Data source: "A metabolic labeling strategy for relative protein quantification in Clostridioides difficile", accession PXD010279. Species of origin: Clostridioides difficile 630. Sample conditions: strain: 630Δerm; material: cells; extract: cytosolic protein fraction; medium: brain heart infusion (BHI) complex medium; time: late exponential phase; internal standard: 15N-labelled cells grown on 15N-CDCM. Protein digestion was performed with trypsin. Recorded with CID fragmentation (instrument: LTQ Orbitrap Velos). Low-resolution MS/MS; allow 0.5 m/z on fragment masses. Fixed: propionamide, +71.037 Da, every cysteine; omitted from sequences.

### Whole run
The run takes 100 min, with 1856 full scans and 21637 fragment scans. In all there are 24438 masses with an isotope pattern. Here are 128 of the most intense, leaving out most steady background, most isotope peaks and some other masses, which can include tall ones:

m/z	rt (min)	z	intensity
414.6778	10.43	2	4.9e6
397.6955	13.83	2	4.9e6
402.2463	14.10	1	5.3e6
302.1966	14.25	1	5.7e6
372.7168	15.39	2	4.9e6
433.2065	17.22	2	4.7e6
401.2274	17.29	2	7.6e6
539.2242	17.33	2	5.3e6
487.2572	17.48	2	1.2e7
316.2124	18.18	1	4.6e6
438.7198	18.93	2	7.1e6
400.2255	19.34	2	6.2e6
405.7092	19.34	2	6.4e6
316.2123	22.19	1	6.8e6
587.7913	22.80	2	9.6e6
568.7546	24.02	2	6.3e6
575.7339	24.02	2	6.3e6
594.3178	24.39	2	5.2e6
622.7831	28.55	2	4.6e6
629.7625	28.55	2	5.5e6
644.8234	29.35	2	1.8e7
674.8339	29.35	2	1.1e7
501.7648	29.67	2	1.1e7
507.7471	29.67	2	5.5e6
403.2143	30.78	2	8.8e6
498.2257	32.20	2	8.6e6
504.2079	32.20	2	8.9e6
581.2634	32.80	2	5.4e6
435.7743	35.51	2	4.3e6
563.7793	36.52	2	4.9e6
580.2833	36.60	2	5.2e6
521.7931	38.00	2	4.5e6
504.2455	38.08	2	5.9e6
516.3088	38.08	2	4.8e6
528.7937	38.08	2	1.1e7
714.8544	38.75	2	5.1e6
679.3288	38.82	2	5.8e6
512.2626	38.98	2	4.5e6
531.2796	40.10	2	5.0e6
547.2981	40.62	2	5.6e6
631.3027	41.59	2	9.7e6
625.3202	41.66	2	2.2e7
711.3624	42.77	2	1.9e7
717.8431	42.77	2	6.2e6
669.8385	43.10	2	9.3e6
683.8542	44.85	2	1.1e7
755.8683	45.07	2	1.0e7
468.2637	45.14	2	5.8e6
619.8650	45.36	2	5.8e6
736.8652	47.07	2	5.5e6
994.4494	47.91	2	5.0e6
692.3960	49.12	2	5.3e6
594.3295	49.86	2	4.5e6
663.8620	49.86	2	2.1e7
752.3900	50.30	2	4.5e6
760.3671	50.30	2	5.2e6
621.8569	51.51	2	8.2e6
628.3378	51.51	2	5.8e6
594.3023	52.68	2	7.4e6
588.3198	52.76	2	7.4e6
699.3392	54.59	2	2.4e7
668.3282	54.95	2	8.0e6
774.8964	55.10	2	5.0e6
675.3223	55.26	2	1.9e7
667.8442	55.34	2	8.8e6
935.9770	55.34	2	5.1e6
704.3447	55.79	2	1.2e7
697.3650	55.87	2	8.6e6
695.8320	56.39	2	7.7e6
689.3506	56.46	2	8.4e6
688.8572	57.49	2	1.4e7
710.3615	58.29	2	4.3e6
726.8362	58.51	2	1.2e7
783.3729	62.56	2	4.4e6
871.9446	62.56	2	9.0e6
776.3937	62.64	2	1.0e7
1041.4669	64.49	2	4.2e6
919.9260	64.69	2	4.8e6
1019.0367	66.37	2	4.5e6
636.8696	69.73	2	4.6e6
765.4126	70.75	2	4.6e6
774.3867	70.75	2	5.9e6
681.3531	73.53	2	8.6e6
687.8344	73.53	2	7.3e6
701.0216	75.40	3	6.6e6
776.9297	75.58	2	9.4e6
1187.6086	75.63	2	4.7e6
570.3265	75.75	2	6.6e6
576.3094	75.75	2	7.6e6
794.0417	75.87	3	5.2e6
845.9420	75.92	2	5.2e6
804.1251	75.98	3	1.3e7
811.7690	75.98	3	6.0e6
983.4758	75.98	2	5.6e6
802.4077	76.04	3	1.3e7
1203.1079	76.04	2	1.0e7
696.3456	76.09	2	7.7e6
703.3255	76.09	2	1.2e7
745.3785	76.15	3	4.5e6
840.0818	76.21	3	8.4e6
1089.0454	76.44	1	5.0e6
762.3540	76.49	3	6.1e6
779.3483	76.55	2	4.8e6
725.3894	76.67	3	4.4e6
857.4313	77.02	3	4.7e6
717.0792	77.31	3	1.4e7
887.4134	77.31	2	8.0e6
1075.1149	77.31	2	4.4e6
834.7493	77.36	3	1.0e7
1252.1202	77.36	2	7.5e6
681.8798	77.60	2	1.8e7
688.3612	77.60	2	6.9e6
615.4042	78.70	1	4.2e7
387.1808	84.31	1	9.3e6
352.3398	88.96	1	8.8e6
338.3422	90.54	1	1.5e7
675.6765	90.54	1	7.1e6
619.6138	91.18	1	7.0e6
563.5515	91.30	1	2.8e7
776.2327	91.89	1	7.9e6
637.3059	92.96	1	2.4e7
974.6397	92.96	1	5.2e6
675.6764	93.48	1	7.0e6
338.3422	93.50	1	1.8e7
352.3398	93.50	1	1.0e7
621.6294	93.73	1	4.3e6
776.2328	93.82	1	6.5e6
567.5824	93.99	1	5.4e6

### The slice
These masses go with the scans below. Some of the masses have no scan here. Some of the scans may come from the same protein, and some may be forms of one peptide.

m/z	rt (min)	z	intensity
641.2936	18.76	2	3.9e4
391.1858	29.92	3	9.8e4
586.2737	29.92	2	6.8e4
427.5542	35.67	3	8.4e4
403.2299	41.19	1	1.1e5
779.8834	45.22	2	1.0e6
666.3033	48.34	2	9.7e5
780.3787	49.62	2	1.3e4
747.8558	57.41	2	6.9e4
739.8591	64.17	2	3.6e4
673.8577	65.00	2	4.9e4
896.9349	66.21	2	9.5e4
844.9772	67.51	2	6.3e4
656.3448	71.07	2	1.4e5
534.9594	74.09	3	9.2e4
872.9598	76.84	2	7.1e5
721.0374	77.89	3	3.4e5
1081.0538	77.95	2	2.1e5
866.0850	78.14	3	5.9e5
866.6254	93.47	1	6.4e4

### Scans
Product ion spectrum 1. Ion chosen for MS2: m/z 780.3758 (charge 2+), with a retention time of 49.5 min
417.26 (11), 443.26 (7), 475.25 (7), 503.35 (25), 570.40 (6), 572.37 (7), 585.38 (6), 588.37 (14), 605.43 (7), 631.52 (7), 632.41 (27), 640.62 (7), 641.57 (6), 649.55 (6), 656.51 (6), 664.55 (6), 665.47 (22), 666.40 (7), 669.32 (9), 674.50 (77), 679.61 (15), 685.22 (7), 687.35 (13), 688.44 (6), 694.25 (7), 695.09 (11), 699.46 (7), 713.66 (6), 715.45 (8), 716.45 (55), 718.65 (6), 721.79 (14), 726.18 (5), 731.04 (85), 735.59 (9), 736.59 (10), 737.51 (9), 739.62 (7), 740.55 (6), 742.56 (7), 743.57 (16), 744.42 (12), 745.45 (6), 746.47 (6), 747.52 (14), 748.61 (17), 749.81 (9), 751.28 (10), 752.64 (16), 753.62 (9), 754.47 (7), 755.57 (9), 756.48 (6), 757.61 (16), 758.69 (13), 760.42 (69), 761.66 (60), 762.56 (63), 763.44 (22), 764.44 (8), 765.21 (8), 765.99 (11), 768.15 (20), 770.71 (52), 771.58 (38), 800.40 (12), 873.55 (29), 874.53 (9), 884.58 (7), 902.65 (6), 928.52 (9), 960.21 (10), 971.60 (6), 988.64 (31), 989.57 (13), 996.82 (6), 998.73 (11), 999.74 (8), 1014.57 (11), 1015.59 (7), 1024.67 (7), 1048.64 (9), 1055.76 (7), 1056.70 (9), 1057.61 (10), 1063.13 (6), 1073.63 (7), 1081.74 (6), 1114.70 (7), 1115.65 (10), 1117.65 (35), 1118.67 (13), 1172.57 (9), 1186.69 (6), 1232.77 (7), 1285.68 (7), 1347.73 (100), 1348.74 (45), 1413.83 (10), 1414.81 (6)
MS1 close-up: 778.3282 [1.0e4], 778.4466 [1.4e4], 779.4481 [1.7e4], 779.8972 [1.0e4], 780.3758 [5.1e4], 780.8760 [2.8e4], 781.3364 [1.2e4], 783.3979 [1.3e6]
Matched peaks:
| m/z | ion |
|---|---|
| 503.35 | y4+ |
| 632.41 | y5+ |
| 760.42 | y6+ |
| 873.55 | y7+ |
| 988.64 | y8+ |
| 1117.65 | y9+ |
| 1232.77 | y10+ |
| 1347.73 | y11+ |
| 674.50 | y11++ |
| 731.04 | y12++ |
| 443.26 | b4+ |
| 572.37 | b5+ |
| 687.35 | b6+ |
| 800.40 | b7+ |
| 928.52 | b8+ |
| 1057.61 | b9+ |
| 1172.57 | b10+ |
| 1285.68 | b11+ |
| 1413.83 | b12+ |
| 971.60 | y8-NH3+ |
| 669.32 | b6-H2O+ |
| 688.44 | b6+ 13C |
| 874.53 | y7+ 13C |
| 989.57 | y8+ 13C |
| 1118.67 | y9+ 13C |
| 1348.74 | y11+ 13C |
| 1414.81 | b12+ 13C |
Putative peptide: VLN[Deamidated]DEDIQEDIQK (prob. 98%)
Source protein: Protein translocase subunit SecA 2 (secA2, Q183M9)

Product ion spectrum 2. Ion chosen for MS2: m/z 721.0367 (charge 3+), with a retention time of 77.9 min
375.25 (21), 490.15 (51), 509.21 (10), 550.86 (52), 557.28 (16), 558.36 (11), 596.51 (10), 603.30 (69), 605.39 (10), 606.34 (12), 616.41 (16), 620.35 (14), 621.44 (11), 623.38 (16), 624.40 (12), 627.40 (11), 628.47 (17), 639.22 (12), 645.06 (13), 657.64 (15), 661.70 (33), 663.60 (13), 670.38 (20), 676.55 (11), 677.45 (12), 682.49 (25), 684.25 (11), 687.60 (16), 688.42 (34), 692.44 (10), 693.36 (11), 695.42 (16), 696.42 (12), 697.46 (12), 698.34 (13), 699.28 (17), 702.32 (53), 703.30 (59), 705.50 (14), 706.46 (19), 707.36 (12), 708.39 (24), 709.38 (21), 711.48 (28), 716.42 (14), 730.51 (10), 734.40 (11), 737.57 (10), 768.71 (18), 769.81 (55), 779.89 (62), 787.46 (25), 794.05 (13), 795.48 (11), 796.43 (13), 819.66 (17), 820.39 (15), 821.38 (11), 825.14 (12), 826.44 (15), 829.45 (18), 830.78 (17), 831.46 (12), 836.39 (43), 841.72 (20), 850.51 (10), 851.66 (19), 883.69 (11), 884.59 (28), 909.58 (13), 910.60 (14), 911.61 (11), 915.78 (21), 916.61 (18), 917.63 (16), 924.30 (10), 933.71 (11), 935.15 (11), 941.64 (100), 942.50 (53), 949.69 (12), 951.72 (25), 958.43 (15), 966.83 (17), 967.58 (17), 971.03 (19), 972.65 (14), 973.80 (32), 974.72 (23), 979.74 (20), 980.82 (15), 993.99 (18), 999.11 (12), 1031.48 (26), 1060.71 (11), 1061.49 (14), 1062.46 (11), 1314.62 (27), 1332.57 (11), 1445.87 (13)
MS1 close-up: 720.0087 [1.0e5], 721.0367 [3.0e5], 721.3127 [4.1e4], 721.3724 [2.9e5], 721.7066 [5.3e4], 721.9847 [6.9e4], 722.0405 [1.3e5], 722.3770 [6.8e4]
Matched peaks:
| m/z | ion |
|---|---|
| 375.25 | y3+ |
| 490.15 | y4+ |
| 603.30 | y5+ |
| 716.42 | y6+ |
| 829.45 | y7+ |
| 737.57 | y13++ |
| 794.05 | y14++ |
| 787.46 | b7+ |
| 623.38 | b11++ |
| 1332.57 | b12+ |
| 779.89 | b14++ |
| 836.39 | b15++ |
| 958.43 | b17++ |
| 993.99 | b18++ |
| 698.34 | y6-H2O+ |
| 670.38 | b6-H2O+ |
| 1314.62 | b12-H2O+ |
| 1031.48 | y9+ or b9+ |
Putative peptide: ELNFAIVDEVDSILIDEAR (prob. 99%)
Source protein: Protein translocase subunit SecA 2 (secA2, Q183M9)

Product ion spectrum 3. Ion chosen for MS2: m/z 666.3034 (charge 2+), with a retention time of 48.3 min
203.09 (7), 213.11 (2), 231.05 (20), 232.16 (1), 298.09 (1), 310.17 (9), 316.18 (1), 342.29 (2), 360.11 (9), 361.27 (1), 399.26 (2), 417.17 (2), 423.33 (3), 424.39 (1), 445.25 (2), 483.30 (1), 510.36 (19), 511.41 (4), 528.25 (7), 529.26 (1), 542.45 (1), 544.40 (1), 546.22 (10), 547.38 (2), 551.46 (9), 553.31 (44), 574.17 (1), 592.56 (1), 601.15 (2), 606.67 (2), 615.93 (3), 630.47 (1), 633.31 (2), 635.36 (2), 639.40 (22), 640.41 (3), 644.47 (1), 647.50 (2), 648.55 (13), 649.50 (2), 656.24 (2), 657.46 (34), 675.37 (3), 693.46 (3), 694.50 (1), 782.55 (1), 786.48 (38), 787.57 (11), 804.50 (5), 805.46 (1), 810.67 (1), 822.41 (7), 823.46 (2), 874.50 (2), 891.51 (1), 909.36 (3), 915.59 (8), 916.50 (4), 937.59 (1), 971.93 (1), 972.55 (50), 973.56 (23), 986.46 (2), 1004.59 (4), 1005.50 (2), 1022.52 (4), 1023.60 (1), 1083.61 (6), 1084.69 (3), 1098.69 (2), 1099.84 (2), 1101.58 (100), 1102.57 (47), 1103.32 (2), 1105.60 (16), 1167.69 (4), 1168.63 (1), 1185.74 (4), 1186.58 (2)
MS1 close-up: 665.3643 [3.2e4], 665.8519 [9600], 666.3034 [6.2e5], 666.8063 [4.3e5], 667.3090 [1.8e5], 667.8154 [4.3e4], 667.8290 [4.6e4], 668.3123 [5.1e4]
Matched peaks:
| m/z | ion |
|---|---|
| 310.17 | y2+ |
| 423.33 | y3+ |
| 510.36 | y4+ |
| 639.40 | y5+ |
| 786.48 | y6+ |
| 915.59 | y7+ |
| 972.55 | y8+ |
| 1101.58 | y9+ |
| 551.46 | y9++ |
| 615.93 | y10++ |
| 231.05 | b2+ |
| 360.11 | b3+ |
| 417.17 | b4+ |
| 546.22 | b5+ |
| 693.46 | b6+ |
| 822.41 | b7+ |
| 909.36 | b8+ |
| 1022.52 | b9+ |
| 1185.74 | b10+ |
| 1083.61 | y9-H2O+ |
| 342.29 | b3-H2O+ |
| 528.25 | b5-H2O+ |
| 675.37 | b6-H2O+ |
| 804.50 | b7-H2O+ |
| 1004.59 | b9-H2O+ |
| 1167.69 | b10-H2O+ |
| 203.09 | a2+ |
| 657.46 | p-H2O++ |
| 361.27 | b3+ 13C |
| 424.39 | y3+ 13C |
| 511.41 | y4+ 13C |
| 529.26 | b5-H2O+ 13C |
| 547.38 | b5+ 13C |
| 640.41 | y5+ 13C |
| 694.50 | b6+ 13C |
| 787.57 | y6+ 13C |
| 805.46 | b7-H2O+ 13C |
| 823.46 | b7+ 13C |
| 916.50 | y7+ 13C |
| 973.56 | y8+ 13C |
| 1005.50 | b9-H2O+ 13C |
| 1023.60 | b9+ 13C |
| 1084.69 | y9-H2O+ 13C |
| 1102.57 | y9+ 13C |
| 1168.63 | b10-H2O+ 13C |
| 1186.58 | b10+ 13C |
Putative peptide: TEEGEFESIYK (prob. 99%)
Source protein: Protein translocase subunit SecA 2 (secA2, Q183M9)

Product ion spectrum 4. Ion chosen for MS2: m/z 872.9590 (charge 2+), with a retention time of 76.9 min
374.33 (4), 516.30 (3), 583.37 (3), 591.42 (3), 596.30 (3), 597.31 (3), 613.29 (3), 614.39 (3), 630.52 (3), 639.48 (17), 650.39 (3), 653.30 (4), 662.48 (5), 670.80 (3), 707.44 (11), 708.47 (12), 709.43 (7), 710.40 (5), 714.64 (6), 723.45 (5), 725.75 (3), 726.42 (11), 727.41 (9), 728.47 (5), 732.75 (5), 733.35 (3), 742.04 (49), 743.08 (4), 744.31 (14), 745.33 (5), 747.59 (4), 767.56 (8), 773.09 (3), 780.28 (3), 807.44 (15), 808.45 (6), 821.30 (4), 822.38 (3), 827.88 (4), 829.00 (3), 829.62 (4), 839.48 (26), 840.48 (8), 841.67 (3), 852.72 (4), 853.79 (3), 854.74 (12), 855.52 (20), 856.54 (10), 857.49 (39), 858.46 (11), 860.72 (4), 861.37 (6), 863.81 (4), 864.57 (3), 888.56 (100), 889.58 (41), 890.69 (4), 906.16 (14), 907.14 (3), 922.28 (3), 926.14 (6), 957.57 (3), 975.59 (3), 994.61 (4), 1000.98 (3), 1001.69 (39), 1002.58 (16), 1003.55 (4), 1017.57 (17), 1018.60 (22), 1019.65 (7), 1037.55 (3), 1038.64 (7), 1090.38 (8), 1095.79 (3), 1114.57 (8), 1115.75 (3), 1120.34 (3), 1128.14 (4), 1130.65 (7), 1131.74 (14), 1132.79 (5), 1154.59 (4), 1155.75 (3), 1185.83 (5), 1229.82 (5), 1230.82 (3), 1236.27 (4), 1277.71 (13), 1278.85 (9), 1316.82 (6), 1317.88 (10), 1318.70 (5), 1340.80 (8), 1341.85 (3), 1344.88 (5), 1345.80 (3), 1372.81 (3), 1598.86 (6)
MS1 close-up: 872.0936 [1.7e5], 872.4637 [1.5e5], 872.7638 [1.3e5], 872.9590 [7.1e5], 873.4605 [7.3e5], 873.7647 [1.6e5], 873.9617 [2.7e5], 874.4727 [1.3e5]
Matched peaks:
| m/z | ion |
|---|---|
| 591.42 | y5+ |
| 662.48 | y6+ |
| 888.56 | y8+ |
| 1001.69 | y9+ |
| 1114.57 | y10+ |
| 1229.82 | y11+ |
| 516.30 | b5+ |
| 744.31 | b7+ |
| 857.49 | b8+ |
| 1154.59 | b11+ |
| 1372.81 | b13+ |
| 613.29 | b6-H2O+ |
| 726.42 | b7-H2O+ |
| 839.48 | b8-H2O+ |
| 745.33 | b7+ 13C |
| 840.48 | b8-H2O+ 13C |
| 858.46 | b8+ 13C |
| 889.58 | y8+ 13C |
| 1002.58 | y9+ 13C |
| 1115.75 | y10+ 13C |
| 1155.75 | b11+ 13C |
| 1230.82 | y11+ 13C |
Putative peptide: GETLDDILPEAFAVVR (prob. 99%)
Source protein: Protein translocase subunit SecA 2 (secA2, Q183M9)

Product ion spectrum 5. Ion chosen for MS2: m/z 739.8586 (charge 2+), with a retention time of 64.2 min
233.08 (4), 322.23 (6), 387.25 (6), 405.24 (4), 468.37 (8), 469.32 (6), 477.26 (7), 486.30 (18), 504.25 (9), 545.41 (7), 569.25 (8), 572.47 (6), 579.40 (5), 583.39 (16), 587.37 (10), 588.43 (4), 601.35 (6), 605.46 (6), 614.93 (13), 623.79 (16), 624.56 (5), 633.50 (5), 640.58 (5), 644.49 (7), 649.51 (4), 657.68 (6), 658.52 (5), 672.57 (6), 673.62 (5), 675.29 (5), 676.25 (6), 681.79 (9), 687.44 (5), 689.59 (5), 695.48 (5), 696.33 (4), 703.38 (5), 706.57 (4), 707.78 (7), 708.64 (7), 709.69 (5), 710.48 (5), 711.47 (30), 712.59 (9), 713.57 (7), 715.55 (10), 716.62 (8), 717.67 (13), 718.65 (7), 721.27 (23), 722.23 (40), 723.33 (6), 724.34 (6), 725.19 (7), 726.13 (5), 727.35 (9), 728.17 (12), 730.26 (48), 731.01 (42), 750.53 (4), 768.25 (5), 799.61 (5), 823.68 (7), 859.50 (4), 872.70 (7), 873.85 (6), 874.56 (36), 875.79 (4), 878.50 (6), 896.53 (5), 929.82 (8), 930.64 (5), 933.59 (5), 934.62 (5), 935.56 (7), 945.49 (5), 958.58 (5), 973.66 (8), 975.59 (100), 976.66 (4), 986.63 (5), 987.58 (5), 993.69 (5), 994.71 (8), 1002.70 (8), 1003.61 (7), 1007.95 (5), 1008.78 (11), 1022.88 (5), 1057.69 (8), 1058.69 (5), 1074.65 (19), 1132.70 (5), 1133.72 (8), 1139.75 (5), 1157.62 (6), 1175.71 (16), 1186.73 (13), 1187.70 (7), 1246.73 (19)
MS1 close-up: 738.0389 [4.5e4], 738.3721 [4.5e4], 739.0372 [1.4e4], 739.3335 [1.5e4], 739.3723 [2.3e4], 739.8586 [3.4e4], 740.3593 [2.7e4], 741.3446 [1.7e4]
Matched peaks:
| m/z | ion |
|---|---|
| 322.23 | y2+ |
| 469.32 | y3+ |
| 583.39 | y4+ |
| 711.47 | y5+ |
| 874.56 | y6+ |
| 975.59 | y7+ |
| 1074.65 | y8+ |
| 1175.71 | y9+ |
| 1246.73 | y10+ |
| 623.79 | y10++ |
| 405.24 | b4+ |
| 504.25 | b5+ |
| 605.46 | b6+ |
| 896.53 | b8+ |
| 1157.62 | b10+ |
| 958.58 | y7-NH3+ |
| 614.93 | y10-H2O++ |
| 387.25 | b4-H2O+ |
| 486.30 | b5-H2O+ |
| 587.37 | b6-H2O+ |
| 750.53 | b7-H2O+ |
| 878.50 | b8-H2O+ |
| 712.59 | y5+ 13C |
| 976.66 | y7+ 13C |
Putative peptide: TMATVTYQNFFR (prob. 99%)
Source protein: Protein translocase subunit SecA 2 (secA2, Q183M9)

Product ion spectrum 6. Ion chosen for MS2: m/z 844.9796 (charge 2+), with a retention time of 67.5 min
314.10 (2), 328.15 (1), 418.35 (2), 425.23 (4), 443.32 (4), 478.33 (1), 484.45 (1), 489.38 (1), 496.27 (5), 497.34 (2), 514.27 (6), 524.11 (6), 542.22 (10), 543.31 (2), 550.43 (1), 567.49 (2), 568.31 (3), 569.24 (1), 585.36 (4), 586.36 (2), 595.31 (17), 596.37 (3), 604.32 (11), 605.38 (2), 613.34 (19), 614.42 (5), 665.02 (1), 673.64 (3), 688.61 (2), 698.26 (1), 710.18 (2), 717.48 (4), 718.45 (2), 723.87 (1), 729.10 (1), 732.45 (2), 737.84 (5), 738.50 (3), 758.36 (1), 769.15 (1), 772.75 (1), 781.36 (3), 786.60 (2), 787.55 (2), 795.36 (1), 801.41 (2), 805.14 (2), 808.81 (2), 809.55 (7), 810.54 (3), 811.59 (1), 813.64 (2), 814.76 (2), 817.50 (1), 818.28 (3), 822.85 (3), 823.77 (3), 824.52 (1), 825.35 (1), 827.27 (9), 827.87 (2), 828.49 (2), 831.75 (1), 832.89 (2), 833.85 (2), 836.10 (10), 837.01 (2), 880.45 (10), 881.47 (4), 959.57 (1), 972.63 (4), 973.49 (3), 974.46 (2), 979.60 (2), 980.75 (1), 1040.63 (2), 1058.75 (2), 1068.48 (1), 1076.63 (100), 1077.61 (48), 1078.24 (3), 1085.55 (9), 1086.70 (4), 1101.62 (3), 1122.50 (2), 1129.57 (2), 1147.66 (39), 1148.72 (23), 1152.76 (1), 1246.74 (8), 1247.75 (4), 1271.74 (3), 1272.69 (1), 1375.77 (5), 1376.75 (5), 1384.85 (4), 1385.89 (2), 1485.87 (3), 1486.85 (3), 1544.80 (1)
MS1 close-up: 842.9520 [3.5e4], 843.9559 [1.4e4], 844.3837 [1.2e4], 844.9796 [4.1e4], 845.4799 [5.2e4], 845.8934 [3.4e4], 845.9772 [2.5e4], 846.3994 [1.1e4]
Matched peaks:
| m/z | ion |
|---|---|
| 604.32 | y6+ |
| 717.48 | y7+ |
| 880.45 | y8+ |
| 979.60 | y9+ |
| 1076.63 | y10+ |
| 1147.66 | y11+ |
| 1246.74 | y12+ |
| 1375.77 | y13+ |
| 314.10 | b3+ |
| 443.32 | b4+ |
| 542.22 | b5+ |
| 613.34 | b6+ |
| 809.55 | b8+ |
| 972.63 | b9+ |
| 1085.55 | b10+ |
| 1271.74 | b12+ |
| 1384.85 | b13+ |
| 1485.87 | b14+ |
| 1058.75 | y10-H2O+ |
| 425.23 | b4-H2O+ |
| 595.31 | b6-H2O+ |
| 514.27 | a5+ |
| 585.36 | a6+ |
| 836.10 | p-H2O++ |
| 543.31 | b5+ 13C |
| 605.38 | y6+ 13C |
| 614.42 | b6+ 13C |
| 718.45 | y7+ 13C |
| 810.54 | b8+ 13C |
| 881.47 | y8+ 13C |
| 973.49 | b9+ 13C |
| 980.75 | y9+ 13C |
| 1077.61 | y10+ 13C |
| 1086.70 | b10+ 13C |
| 1148.72 | y11+ 13C |
| 1247.75 | y12+ 13C |
| 1272.69 | b12+ 13C |
| 1376.75 | y13+ 13C |
| 1385.89 | b13+ 13C |
| 1486.85 | b14+ 13C |
Putative peptide: TLVEVAPVYLN[Deamidated]ALTGK (prob. 98%)
Source protein: Protein translocase subunit SecA 2 (secA2, Q183M9)

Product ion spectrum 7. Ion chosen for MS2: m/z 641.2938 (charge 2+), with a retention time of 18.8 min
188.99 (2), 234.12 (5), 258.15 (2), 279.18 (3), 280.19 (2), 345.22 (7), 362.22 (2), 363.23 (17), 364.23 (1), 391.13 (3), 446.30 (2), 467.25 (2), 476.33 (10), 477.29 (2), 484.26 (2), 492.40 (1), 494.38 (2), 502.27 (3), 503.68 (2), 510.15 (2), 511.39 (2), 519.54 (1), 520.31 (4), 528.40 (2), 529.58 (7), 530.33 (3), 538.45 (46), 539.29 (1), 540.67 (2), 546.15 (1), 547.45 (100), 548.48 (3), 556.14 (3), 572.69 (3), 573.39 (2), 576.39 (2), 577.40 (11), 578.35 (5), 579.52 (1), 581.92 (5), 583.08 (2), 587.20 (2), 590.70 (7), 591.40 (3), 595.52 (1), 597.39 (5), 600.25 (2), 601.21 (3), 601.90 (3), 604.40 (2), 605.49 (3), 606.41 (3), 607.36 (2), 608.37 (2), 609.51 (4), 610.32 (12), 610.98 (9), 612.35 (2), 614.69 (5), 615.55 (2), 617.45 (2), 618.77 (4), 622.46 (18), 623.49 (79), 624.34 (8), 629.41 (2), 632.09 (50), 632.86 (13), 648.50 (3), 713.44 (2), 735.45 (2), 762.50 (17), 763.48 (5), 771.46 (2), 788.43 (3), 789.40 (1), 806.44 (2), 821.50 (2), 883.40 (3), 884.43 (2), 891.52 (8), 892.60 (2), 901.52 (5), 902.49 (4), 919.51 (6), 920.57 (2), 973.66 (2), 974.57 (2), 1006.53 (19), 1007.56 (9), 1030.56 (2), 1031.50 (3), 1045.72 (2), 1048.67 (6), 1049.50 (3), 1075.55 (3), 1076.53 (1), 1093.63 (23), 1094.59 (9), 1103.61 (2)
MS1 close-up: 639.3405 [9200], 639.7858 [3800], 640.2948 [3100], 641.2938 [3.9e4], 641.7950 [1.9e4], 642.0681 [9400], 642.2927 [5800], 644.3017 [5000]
Matched peaks:
| m/z | ion |
|---|---|
| 363.23 | y3+ |
| 476.33 | y4+ |
| 648.50 | y6+ |
| 762.50 | y7+ |
| 446.30 | y8++ |
| 1006.53 | y9+ |
| 1093.63 | y10+ |
| 391.13 | b4+ |
| 520.31 | b5+ |
| 919.51 | b9+ |
| 1048.67 | b10+ |
| 345.22 | y3-H2O+ |
| 1075.55 | y10-H2O+ |
| 538.45 | y10-H2O++ |
| 502.27 | b5-H2O+ |
| 788.43 | b8-H2O+ |
| 901.52 | b9-H2O+ |
| 1030.56 | b10-H2O+ |
| 1031.50 | b10-NH3+ |
| 547.45 | y5+ or y10++ |
| 632.09 | p-H2O++ |
| 364.23 | y3+ 13C |
| 477.29 | y4+ 13C |
| 763.48 | y7+ 13C |
| 920.57 | b9+ 13C |
| 1007.56 | y9+ 13C |
| 1049.50 | b10+ 13C |
| 1094.59 | y10+ 13C |
Putative peptide: TSSN[Deamidated]ENTAIESK (prob. 99%)
Source protein: Protein translocase subunit SecA 2 (secA2, Q183M9)

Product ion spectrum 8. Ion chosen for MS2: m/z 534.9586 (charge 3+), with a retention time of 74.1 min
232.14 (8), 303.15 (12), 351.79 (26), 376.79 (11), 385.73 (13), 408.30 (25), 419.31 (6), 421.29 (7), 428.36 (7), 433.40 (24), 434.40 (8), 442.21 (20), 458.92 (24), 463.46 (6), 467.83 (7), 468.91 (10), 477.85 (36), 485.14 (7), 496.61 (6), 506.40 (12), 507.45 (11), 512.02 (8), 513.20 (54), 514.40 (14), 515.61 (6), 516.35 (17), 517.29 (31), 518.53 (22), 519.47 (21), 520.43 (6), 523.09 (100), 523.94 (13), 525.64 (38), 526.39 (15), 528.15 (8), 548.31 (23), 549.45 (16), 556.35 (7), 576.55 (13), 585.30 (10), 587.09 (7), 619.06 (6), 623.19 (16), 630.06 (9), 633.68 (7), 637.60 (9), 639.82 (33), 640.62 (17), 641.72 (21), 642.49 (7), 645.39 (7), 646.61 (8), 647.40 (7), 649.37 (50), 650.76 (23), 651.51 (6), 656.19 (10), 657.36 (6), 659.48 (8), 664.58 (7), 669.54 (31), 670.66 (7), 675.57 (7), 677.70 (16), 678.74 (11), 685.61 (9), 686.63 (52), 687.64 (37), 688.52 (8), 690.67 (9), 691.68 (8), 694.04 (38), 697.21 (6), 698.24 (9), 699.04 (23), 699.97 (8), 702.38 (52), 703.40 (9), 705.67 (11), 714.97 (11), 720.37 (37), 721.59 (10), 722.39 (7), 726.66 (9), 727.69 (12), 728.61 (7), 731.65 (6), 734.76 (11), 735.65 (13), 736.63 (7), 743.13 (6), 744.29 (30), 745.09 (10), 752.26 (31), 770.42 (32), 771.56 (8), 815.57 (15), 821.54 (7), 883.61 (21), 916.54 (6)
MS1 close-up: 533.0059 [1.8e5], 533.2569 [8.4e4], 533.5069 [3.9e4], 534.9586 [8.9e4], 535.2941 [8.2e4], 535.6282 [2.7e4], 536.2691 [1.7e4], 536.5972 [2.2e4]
Matched peaks:
| m/z | ion |
|---|---|
| 232.14 | y2+ |
| 303.15 | y3+ |
| 548.31 | y5+ |
| 649.37 | y6+ |
| 720.37 | y7+ |
| 467.83 | y9++ |
| 556.35 | b6+ |
| 669.54 | b7+ |
| 770.42 | b8+ |
| 385.73 | b8++ |
| 883.61 | b9+ |
| 477.85 | b10++ |
| 585.30 | b12++ |
| 686.63 | b14++ |
| 714.97 | b15++ |
| 916.54 | y9-H2O+ |
| 576.55 | b12-H2O++ |
| 670.66 | b7+ 13C |
| 771.56 | b8+ 13C |
Putative peptide: AGKLDAITIATNMAGR (prob. 99%)
Source protein: Protein translocase subunit SecA 2 (secA2, Q183M9)

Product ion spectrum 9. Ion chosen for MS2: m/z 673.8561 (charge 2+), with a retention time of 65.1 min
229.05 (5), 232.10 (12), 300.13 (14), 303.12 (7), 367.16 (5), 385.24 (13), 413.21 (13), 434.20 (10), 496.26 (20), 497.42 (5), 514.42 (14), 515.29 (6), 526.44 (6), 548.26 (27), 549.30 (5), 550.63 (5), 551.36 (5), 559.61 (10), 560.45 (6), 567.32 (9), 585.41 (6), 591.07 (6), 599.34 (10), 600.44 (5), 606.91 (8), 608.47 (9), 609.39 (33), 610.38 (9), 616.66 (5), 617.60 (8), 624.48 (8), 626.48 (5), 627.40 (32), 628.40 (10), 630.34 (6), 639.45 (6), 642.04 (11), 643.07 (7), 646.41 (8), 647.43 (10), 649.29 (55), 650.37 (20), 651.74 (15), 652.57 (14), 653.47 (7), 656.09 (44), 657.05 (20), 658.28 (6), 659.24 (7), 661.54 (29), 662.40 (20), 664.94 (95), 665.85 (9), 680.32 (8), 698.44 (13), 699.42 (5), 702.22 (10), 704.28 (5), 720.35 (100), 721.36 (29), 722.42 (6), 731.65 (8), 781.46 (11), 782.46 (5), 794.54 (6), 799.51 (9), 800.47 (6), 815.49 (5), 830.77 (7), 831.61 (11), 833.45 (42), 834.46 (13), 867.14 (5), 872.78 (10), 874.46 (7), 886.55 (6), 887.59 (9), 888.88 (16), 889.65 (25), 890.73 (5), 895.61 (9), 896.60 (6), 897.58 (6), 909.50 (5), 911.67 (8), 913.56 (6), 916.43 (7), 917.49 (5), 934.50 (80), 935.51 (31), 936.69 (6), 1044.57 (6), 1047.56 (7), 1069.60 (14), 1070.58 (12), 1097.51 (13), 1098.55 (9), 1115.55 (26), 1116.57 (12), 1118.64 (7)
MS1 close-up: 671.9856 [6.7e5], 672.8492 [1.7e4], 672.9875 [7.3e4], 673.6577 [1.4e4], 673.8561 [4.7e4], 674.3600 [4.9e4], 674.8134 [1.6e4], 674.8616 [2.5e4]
Against scan 8, the neutral mass is about 256.16 Da lighter. Recurring here: that scan's y2+, y3+, y5+, y6+ and y7+. Moved by the same mass: that scan's b6+ to 300.13 (b3+ here), b7+ to 413.21 (b4+ here), b8+ to 514.42 (b5+ here), b9+ to 627.40 (b6+ here).
Matched peaks:
| m/z | ion |
|---|---|
| 232.10 | y2+ |
| 303.12 | y3+ |
| 434.20 | y4+ |
| 548.26 | y5+ |
| 649.29 | y6+ |
| 720.35 | y7+ |
| 833.45 | y8+ |
| 934.50 | y9+ |
| 1047.56 | y10+ |
| 1118.64 | y11+ |
| 617.60 | y12++ |
| 229.05 | b2+ |
| 300.13 | b3+ |
| 413.21 | b4+ |
| 514.42 | b5+ |
| 627.40 | b6+ |
| 698.44 | b7+ |
| 799.51 | b8+ |
| 913.56 | b9+ |
| 1044.57 | b10+ |
| 1115.55 | b11+ |
| 815.49 | y8-H2O+ |
| 916.43 | y9-H2O+ |
| 496.26 | b5-H2O+ |
| 609.39 | b6-H2O+ |
| 680.32 | b7-H2O+ |
| 781.46 | b8-H2O+ |
| 1097.51 | b11-H2O+ |
| 385.24 | a4+ |
| 599.34 | a6+ |
| 664.94 | p-H2O++ |
| 497.42 | b5-H2O+ 13C |
| 515.29 | b5+ 13C |
| 549.30 | y5+ 13C |
| 610.38 | b6-H2O+ 13C |
| 628.40 | b6+ 13C |
| 650.37 | y6+ 13C |
| 699.42 | b7+ 13C |
| 721.36 | y7+ 13C |
| 782.46 | b8-H2O+ 13C |
| 800.47 | b8+ 13C |
| 834.46 | y8+ 13C |
| 935.51 | y9+ 13C |
| 1116.57 | b11+ 13C |
Putative peptide: LDAITIATNMAGR (prob. 99%)
Source protein: Protein translocase subunit SecA 2 (secA2, Q183M9)

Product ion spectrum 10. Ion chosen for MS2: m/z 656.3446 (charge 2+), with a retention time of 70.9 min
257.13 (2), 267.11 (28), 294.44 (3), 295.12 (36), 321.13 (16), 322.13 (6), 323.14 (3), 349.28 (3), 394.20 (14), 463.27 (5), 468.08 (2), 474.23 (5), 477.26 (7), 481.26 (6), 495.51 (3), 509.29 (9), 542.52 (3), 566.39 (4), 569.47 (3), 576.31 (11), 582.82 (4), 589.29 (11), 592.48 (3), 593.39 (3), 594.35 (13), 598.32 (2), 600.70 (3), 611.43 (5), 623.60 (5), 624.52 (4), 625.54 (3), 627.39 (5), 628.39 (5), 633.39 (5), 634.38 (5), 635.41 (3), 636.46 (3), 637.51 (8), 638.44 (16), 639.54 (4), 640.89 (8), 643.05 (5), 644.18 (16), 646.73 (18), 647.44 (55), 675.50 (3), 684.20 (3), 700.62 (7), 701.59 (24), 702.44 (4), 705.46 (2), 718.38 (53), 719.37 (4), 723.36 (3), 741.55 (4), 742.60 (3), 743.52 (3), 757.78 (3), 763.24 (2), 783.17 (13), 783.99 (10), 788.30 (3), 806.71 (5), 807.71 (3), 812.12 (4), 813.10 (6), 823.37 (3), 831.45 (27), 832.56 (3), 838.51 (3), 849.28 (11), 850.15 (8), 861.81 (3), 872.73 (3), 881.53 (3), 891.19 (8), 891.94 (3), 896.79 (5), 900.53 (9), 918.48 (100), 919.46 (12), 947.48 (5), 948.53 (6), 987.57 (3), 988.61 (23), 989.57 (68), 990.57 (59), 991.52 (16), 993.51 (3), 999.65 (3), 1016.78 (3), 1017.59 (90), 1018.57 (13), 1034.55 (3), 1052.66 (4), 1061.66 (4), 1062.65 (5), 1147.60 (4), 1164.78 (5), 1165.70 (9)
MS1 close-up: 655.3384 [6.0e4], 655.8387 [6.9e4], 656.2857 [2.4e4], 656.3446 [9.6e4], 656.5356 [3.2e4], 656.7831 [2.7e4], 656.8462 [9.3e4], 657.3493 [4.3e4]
Matched peaks:
| m/z | ion |
|---|---|
| 474.23 | y4+ |
| 589.29 | y5+ |
| 718.38 | y6+ |
| 831.45 | y7+ |
| 918.48 | y8+ |
| 1017.59 | y9+ |
| 509.29 | y9++ |
| 295.12 | b2+ |
| 394.20 | b3+ |
| 481.26 | b4+ |
| 594.35 | b5+ |
| 723.36 | b6+ |
| 838.51 | b7+ |
| 1165.70 | b10+ |
| 900.53 | y8-H2O+ |
| 463.27 | b4-H2O+ |
| 576.31 | b5-H2O+ |
| 705.46 | b6-H2O+ |
| 1034.55 | b9-H2O+ |
| 267.11 | a2+ |
| 647.44 | p-H2O++ |
| 719.37 | y6+ 13C |
| 832.56 | y7+ 13C |
| 919.46 | y8+ 13C |
| 1018.57 | y9+ 13C |
Putative peptide: FFVSLEDDVIK (prob. 99%)
Source protein: Protein translocase subunit SecA 2 (secA2, Q183M9)

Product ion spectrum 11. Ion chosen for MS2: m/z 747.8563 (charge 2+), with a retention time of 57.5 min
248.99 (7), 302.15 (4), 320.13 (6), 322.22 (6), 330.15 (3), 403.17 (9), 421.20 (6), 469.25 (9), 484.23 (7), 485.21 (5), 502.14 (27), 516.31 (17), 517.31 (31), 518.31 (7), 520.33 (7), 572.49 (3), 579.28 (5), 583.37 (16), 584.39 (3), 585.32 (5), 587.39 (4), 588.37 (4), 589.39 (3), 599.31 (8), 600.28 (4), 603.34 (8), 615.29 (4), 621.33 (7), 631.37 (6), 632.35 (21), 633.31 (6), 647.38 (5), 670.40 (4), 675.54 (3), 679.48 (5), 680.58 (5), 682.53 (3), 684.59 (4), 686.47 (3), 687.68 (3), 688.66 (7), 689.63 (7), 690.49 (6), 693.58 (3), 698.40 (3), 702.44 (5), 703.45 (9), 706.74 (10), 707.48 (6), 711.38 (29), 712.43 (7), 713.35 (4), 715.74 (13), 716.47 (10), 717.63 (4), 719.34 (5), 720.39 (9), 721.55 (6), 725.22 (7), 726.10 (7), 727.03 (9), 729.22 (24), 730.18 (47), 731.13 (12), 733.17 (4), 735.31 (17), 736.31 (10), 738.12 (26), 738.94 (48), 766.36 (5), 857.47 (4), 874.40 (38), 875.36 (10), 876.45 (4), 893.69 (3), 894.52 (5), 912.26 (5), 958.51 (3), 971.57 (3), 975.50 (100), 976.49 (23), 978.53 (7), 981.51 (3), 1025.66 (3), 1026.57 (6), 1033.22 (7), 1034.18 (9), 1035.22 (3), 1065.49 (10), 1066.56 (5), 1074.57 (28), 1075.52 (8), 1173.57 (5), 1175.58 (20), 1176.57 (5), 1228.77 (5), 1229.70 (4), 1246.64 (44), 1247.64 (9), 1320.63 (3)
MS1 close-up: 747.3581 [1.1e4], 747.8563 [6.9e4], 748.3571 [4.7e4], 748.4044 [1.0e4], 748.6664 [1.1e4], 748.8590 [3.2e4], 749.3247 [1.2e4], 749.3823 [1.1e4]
Relative to scan 5, the neutral mass is about 16.00 Da heavier. The peaks in common include that scan's y3+, y4+, y5+, y6+, y7+, y8+, y9+ and y10+. Moved by the same mass: that scan's b4+ to 421.20, b5+ to 520.33, b6+ to 621.33, b10+ to 1173.57.
Matched peaks:
| m/z | ion |
|---|---|
| 322.22 | y2+ |
| 469.25 | y3+ |
| 583.37 | y4+ |
| 711.38 | y5+ |
| 874.40 | y6+ |
| 975.50 | y7+ |
| 1074.57 | y8+ |
| 1175.58 | y9+ |
| 1246.64 | y10+ |
| 320.13 | b3+ |
| 421.20 | b4+ |
| 520.33 | b5+ |
| 621.33 | b6+ |
| 1026.57 | b9+ |
| 1173.57 | b10+ |
| 1320.63 | b11+ |
| 857.47 | y6-NH3+ |
| 958.51 | y7-NH3+ |
| 302.15 | b3-H2O+ |
| 403.17 | b4-H2O+ |
| 502.14 | b5-H2O+ |
| 603.34 | b6-H2O+ |
| 766.36 | b7-H2O+ |
| 738.94 | p-H2O++ |
| 584.39 | y4+ 13C |
| 712.43 | y5+ 13C |
| 875.36 | y6+ 13C |
| 976.49 | y7+ 13C |
| 1075.52 | y8+ 13C |
| 1176.57 | y9+ 13C |
| 1247.64 | y10+ 13C |
Putative peptide: TM[Oxidation]ATVTYQNFFR (prob. 99%)
Source protein: Protein translocase subunit SecA 2 (secA2, Q183M9)

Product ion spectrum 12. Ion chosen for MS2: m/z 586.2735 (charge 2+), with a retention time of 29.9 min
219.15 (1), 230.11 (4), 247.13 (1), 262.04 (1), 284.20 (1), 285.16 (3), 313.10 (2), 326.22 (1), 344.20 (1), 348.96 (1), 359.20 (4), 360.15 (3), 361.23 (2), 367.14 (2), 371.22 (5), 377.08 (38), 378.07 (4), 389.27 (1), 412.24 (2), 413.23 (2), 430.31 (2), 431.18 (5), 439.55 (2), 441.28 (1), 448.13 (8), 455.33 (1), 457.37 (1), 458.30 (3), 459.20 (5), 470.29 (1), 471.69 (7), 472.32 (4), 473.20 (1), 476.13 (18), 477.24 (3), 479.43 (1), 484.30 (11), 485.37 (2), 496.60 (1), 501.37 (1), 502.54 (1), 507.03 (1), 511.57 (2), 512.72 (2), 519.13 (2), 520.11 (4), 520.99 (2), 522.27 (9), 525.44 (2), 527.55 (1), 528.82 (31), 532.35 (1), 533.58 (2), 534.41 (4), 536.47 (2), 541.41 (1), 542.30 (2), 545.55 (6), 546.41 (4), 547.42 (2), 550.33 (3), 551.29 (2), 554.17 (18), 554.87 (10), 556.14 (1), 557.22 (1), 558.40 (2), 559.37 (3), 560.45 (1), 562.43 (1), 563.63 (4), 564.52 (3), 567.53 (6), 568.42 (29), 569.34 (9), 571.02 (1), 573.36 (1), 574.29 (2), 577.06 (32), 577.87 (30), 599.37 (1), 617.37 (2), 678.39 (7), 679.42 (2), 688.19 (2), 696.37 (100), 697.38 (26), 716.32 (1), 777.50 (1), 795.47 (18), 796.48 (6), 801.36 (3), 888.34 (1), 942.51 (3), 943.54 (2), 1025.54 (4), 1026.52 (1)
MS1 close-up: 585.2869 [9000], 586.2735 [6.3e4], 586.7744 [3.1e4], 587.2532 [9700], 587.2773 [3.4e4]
Matched peaks:
| m/z | ion |
|---|---|
| 371.22 | y3+ |
| 484.30 | y4+ |
| 696.37 | y6+ |
| 795.47 | y7+ |
| 942.51 | y8+ |
| 528.82 | y9++ |
| 230.11 | b2+ |
| 377.08 | b3+ |
| 476.13 | b4+ |
| 688.19 | b6+ |
| 801.36 | b7+ |
| 1025.54 | b9+ |
| 678.39 | y6-H2O+ |
| 359.20 | b3-H2O+ |
| 458.30 | b4-H2O+ |
| 459.20 | b4-NH3+ |
| 448.13 | a4+ |
| 577.06 | p-H2O++ |
| 378.07 | b3+ 13C |
| 477.24 | b4+ 13C |
| 485.37 | y4+ 13C |
| 679.42 | y6-H2O+ 13C |
| 697.38 | y6+ 13C |
| 796.48 | y7+ 13C |
| 943.54 | y8+ 13C |
| 1026.52 | b9+ 13C |
Putative peptide: DNM[Oxidation]VPDLSHK (prob. 99%)
Source protein: Protein translocase subunit SecA 2 (secA2, Q183M9)

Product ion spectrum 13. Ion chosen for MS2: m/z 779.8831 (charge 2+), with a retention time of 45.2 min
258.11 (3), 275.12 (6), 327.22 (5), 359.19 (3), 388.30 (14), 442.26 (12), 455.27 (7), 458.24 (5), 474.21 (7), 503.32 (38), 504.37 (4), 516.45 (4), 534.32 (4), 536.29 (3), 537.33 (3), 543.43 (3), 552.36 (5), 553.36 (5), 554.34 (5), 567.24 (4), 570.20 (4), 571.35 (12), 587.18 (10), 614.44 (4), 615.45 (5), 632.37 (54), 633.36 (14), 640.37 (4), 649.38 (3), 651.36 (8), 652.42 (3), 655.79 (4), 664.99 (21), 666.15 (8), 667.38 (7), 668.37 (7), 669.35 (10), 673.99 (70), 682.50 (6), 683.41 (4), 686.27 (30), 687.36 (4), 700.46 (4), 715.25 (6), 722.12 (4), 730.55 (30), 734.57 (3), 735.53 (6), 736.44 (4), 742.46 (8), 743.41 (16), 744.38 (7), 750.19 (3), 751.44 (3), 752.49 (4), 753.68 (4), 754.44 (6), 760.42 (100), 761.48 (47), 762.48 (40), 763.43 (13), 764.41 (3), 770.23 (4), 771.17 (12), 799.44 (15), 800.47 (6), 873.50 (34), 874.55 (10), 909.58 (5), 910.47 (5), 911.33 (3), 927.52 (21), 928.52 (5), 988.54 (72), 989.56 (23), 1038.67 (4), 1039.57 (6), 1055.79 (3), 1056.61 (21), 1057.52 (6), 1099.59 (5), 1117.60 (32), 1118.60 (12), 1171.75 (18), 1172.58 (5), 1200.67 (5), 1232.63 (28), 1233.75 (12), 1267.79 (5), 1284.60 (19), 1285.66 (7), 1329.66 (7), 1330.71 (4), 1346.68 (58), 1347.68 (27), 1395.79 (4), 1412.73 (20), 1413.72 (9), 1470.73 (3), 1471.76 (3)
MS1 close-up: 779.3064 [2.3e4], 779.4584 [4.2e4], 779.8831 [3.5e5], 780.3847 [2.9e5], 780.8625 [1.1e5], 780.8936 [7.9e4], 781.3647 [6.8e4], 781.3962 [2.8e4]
Compared with scan 1, this peptide measures about 0.99 Da lighter. Recurring here: scan 1's y4+, y5+, y6+, y7+, y8+, y9+, y10+ and y12++.
Matched peaks:
| m/z | ion |
|---|---|
| 275.12 | y2+ |
| 388.30 | y3+ |
| 503.32 | y4+ |
| 632.37 | y5+ |
| 760.42 | y6+ |
| 873.50 | y7+ |
| 988.54 | y8+ |
| 1117.60 | y9+ |
| 1232.63 | y10+ |
| 1346.68 | y11+ |
| 673.99 | y11++ |
| 730.55 | y12++ |
| 327.22 | b3+ |
| 442.26 | b4+ |
| 571.35 | b5+ |
| 686.27 | b6+ |
| 799.44 | b7+ |
| 927.52 | b8+ |
| 1056.61 | b9+ |
| 1171.75 | b10+ |
| 1284.60 | b11+ |
| 1412.73 | b12+ |
| 614.44 | y5-H2O+ |
| 742.46 | y6-H2O+ |
| 743.41 | y6-NH3+ |
| 1099.59 | y9-H2O+ |
| 1329.66 | y11-NH3+ |
| 664.99 | y11-H2O++ |
| 553.36 | b5-H2O+ |
| 554.34 | b5-NH3+ |
| 669.35 | b6-NH3+ |
| 909.58 | b8-H2O+ |
| 910.47 | b8-NH3+ |
| 1039.57 | b9-NH3+ |
| 771.17 | p-H2O++ |
| 504.37 | y4+ 13C |
| 633.36 | y5+ 13C |
| 687.36 | b6+ 13C |
| 744.38 | y6-NH3+ 13C |
| 761.48 | y6+ 13C |
| 800.47 | b7+ 13C |
| 874.55 | y7+ 13C |
| 911.33 | b8-NH3+ 13C |
| 928.52 | b8+ 13C |
| 989.56 | y8+ 13C |
| 1057.52 | b9+ 13C |
| 1118.60 | y9+ 13C |
| 1172.58 | b10+ 13C |
| 1233.75 | y10+ 13C |
| 1285.66 | b11+ 13C |
| 1330.71 | y11-NH3+ 13C |
| 1347.68 | y11+ 13C |
| 1413.72 | b12+ 13C |
Putative peptide: VLNDEDIQEDIQK (prob. 99%)
Source protein: Protein translocase subunit SecA 2 (secA2, Q183M9)

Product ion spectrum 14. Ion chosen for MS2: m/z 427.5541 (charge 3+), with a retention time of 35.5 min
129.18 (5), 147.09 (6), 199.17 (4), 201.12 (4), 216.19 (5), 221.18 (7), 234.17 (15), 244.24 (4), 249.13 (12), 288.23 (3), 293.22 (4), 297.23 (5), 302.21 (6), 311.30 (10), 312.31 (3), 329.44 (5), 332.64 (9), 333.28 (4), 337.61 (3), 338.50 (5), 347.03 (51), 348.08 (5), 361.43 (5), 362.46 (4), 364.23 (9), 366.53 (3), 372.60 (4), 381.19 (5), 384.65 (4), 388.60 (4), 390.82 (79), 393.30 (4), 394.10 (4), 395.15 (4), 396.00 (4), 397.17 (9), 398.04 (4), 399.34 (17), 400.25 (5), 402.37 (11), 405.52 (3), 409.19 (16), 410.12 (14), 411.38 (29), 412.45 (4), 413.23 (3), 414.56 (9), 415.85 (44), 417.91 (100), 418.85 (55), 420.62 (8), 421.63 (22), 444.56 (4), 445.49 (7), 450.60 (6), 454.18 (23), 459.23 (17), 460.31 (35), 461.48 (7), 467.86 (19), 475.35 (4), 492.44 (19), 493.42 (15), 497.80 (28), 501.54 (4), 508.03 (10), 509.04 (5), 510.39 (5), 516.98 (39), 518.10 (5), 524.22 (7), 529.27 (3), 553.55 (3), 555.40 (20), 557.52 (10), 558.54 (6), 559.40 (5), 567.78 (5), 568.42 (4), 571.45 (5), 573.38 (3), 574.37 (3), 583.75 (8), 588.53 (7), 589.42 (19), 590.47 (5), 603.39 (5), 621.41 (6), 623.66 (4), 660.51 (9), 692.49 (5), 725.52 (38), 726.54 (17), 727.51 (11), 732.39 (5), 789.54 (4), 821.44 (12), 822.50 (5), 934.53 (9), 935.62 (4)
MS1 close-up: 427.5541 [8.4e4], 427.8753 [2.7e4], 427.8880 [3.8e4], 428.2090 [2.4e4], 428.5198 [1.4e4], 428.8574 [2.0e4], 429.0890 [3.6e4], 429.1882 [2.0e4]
Matched peaks:
| m/z | ion |
|---|---|
| 147.09 | y1+ |
| 234.17 | y2+ |
| 460.31 | y4+ |
| 589.42 | y5+ |
| 660.51 | y6+ |
| 789.54 | y7+ |
| 516.98 | y9++ |
| 390.82 | y10+++ |
| 249.13 | b2+ |
| 364.23 | b3+ |
| 311.30 | b5++ |
| 347.03 | b6++ |
| 821.44 | b7+ |
| 411.38 | b7++ |
| 934.53 | b8+ |
| 467.86 | b8++ |
| 567.78 | b10++ |
| 129.18 | y1-H2O+ |
| 216.19 | y2-H2O+ |
| 508.03 | y9-H2O++ |
| 402.37 | b7-H2O++ |
| 221.18 | a2+ |
| 421.63 | p-H2O+++ |
| 461.48 | y4+ 13C |
| 590.47 | y5+ 13C |
| 822.50 | b7+ 13C |
| 935.62 | b8+ 13C |
Putative peptide: [Gln->pyro-Glu]-QHDKEAEIISK (prob. 99%)
Source protein: Protein translocase subunit SecA 2 (secA2, Q183M9)

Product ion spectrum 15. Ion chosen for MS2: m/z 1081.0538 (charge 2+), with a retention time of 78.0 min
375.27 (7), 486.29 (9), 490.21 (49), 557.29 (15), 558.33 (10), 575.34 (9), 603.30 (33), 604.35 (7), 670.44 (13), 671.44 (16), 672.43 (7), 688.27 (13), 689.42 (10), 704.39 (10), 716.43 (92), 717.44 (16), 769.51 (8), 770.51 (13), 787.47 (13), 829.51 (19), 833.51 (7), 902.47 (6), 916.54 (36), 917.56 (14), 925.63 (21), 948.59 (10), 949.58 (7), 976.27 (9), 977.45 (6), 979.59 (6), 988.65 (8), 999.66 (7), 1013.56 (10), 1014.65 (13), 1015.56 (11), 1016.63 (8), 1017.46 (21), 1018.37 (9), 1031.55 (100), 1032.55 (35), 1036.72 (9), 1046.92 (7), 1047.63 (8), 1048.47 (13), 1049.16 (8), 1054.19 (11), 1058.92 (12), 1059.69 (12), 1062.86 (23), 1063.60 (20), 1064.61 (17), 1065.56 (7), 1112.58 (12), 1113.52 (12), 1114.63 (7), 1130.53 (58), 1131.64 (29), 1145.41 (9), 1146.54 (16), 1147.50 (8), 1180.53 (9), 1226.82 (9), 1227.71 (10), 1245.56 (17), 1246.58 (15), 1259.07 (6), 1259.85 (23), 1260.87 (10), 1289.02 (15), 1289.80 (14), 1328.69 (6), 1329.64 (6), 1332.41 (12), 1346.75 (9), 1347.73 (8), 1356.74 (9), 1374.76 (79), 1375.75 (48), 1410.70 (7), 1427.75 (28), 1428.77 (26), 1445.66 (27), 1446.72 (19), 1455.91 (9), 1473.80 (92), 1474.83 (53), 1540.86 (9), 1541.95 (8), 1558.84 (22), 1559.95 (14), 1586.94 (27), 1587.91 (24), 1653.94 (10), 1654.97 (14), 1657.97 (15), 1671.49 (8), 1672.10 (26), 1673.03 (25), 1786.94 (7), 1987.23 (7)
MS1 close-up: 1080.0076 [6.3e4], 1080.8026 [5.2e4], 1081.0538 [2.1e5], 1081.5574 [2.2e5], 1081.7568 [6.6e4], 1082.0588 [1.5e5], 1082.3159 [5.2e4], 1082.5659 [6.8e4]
Same neutral mass as scan 2, at another charge and at about the same time. Shared peaks include that scan's b7+, y3+, y4+, y5+, y6+ and y7+.
Matched peaks:
| m/z | ion |
|---|---|
| 375.27 | y3+ |
| 490.21 | y4+ |
| 603.30 | y5+ |
| 716.43 | y6+ |
| 829.51 | y7+ |
| 916.54 | y8+ |
| 1031.55 | y9+ |
| 1374.76 | y12+ |
| 1473.80 | y13+ |
| 1586.94 | y14+ |
| 1657.97 | y15+ |
| 575.34 | b5+ |
| 787.47 | b7+ |
| 902.47 | b8+ |
| 1245.56 | b11+ |
| 1445.66 | b13+ |
| 1558.84 | b14+ |
| 1356.74 | y12-H2O+ |
| 486.29 | b4-H2O+ |
| 557.29 | b5-H2O+ |
| 670.44 | b6-H2O+ |
| 671.44 | b6-NH3+ |
| 769.51 | b7-H2O+ |
| 770.51 | b7-NH3+ |
| 1227.71 | b11-H2O+ |
| 1427.75 | b13-H2O+ |
| 1540.86 | b14-H2O+ |
| 1653.94 | b15-H2O+ |
| 1654.97 | b15-NH3+ |
| 688.27 | b6+ or y12++ |
| 1013.56 | b9-H2O+ or y9-H2O+ |
| 1112.58 | b10-H2O+ or y10-H2O+ |
| 1113.52 | b10-NH3+ or y10-NH3+ |
| 1130.53 | y10+ or b10+ |
| 604.35 | y5+ 13C |
| 672.43 | b6-NH3+ 13C |
| 717.44 | y6+ 13C |
| 917.56 | y8+ 13C |
| 1032.55 | y9+ 13C |
| 1246.58 | b11+ 13C |
| 1375.75 | y12+ 13C |
| 1428.77 | b13-H2O+ 13C |
| 1446.72 | b13+ 13C |
| 1474.83 | y13+ 13C |
| 1559.95 | b14+ 13C |
| 1587.91 | y14+ 13C |
Putative peptide: ELNFAIVDEVDSILIDEAR (prob. 99%)
Source protein: Protein translocase subunit SecA 2 (secA2, Q183M9)

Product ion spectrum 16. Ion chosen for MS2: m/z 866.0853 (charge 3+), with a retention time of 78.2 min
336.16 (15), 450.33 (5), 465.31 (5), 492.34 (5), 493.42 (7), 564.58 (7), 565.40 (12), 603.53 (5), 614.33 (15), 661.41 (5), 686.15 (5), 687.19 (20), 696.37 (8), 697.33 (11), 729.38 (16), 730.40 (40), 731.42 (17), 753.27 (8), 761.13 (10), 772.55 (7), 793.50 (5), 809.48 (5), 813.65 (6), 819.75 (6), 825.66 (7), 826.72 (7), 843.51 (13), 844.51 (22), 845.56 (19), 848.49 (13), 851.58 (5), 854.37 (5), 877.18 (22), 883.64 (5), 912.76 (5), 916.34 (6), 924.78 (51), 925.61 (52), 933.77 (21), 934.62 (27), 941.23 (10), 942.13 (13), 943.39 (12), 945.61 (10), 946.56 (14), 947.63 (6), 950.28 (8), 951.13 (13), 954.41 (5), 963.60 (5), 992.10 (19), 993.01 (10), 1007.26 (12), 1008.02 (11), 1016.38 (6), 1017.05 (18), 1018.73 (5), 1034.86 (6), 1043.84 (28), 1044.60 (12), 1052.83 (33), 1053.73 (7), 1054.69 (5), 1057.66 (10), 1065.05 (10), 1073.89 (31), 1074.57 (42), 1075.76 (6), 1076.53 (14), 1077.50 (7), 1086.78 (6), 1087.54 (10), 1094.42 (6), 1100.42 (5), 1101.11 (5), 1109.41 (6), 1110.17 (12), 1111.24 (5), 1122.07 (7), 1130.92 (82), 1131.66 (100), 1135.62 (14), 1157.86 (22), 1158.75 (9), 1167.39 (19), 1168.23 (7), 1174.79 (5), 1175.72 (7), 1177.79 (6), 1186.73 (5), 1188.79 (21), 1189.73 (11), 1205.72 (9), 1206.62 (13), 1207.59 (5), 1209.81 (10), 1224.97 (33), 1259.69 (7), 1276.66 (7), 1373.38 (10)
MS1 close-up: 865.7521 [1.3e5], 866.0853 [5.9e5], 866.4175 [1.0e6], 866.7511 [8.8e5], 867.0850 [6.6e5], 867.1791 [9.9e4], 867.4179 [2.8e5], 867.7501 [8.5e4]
Matched peaks: -
Putative peptide: no confident match

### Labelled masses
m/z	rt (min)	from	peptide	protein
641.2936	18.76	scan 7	TSSN[Deamidated]ENTAIESK	secA2
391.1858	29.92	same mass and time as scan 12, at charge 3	DNM[Oxidation]VPDLSHK	secA2
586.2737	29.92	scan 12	DNM[Oxidation]VPDLSHK	secA2
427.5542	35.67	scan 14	[Gln->pyro-Glu]-QHDKEAEIISK	secA2
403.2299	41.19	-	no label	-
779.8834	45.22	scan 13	VLNDEDIQEDIQK	secA2
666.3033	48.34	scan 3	TEEGEFESIYK	secA2
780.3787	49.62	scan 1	VLN[Deamidated]DEDIQEDIQK	secA2
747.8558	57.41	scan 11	TM[Oxidation]ATVTYQNFFR	secA2
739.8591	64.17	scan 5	TMATVTYQNFFR	secA2
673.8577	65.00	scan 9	LDAITIATNMAGR	secA2
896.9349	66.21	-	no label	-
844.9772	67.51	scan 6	TLVEVAPVYLN[Deamidated]ALTGK	secA2
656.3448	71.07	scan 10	FFVSLEDDVIK	secA2
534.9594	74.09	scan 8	AGKLDAITIATNMAGR	secA2
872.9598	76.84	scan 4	GETLDDILPEAFAVVR	secA2
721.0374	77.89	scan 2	ELNFAIVDEVDSILIDEAR	secA2
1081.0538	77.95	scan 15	ELNFAIVDEVDSILIDEAR	secA2
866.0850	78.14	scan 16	no label	-
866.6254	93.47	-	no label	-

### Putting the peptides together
- Scans 1, 2, 3, 4, 5, 6, 7, 8, 9, 10, 11, 12, 13, 14 and 15: 12 peptides of Protein translocase subunit SecA 2 (secA2, Q183M9). These scans cover residues 55-70, 107-122, 187-196, 200-218, 350-361, 375-385, 462-488, 543-553, 567-578 and 623-635 of its 781 residues.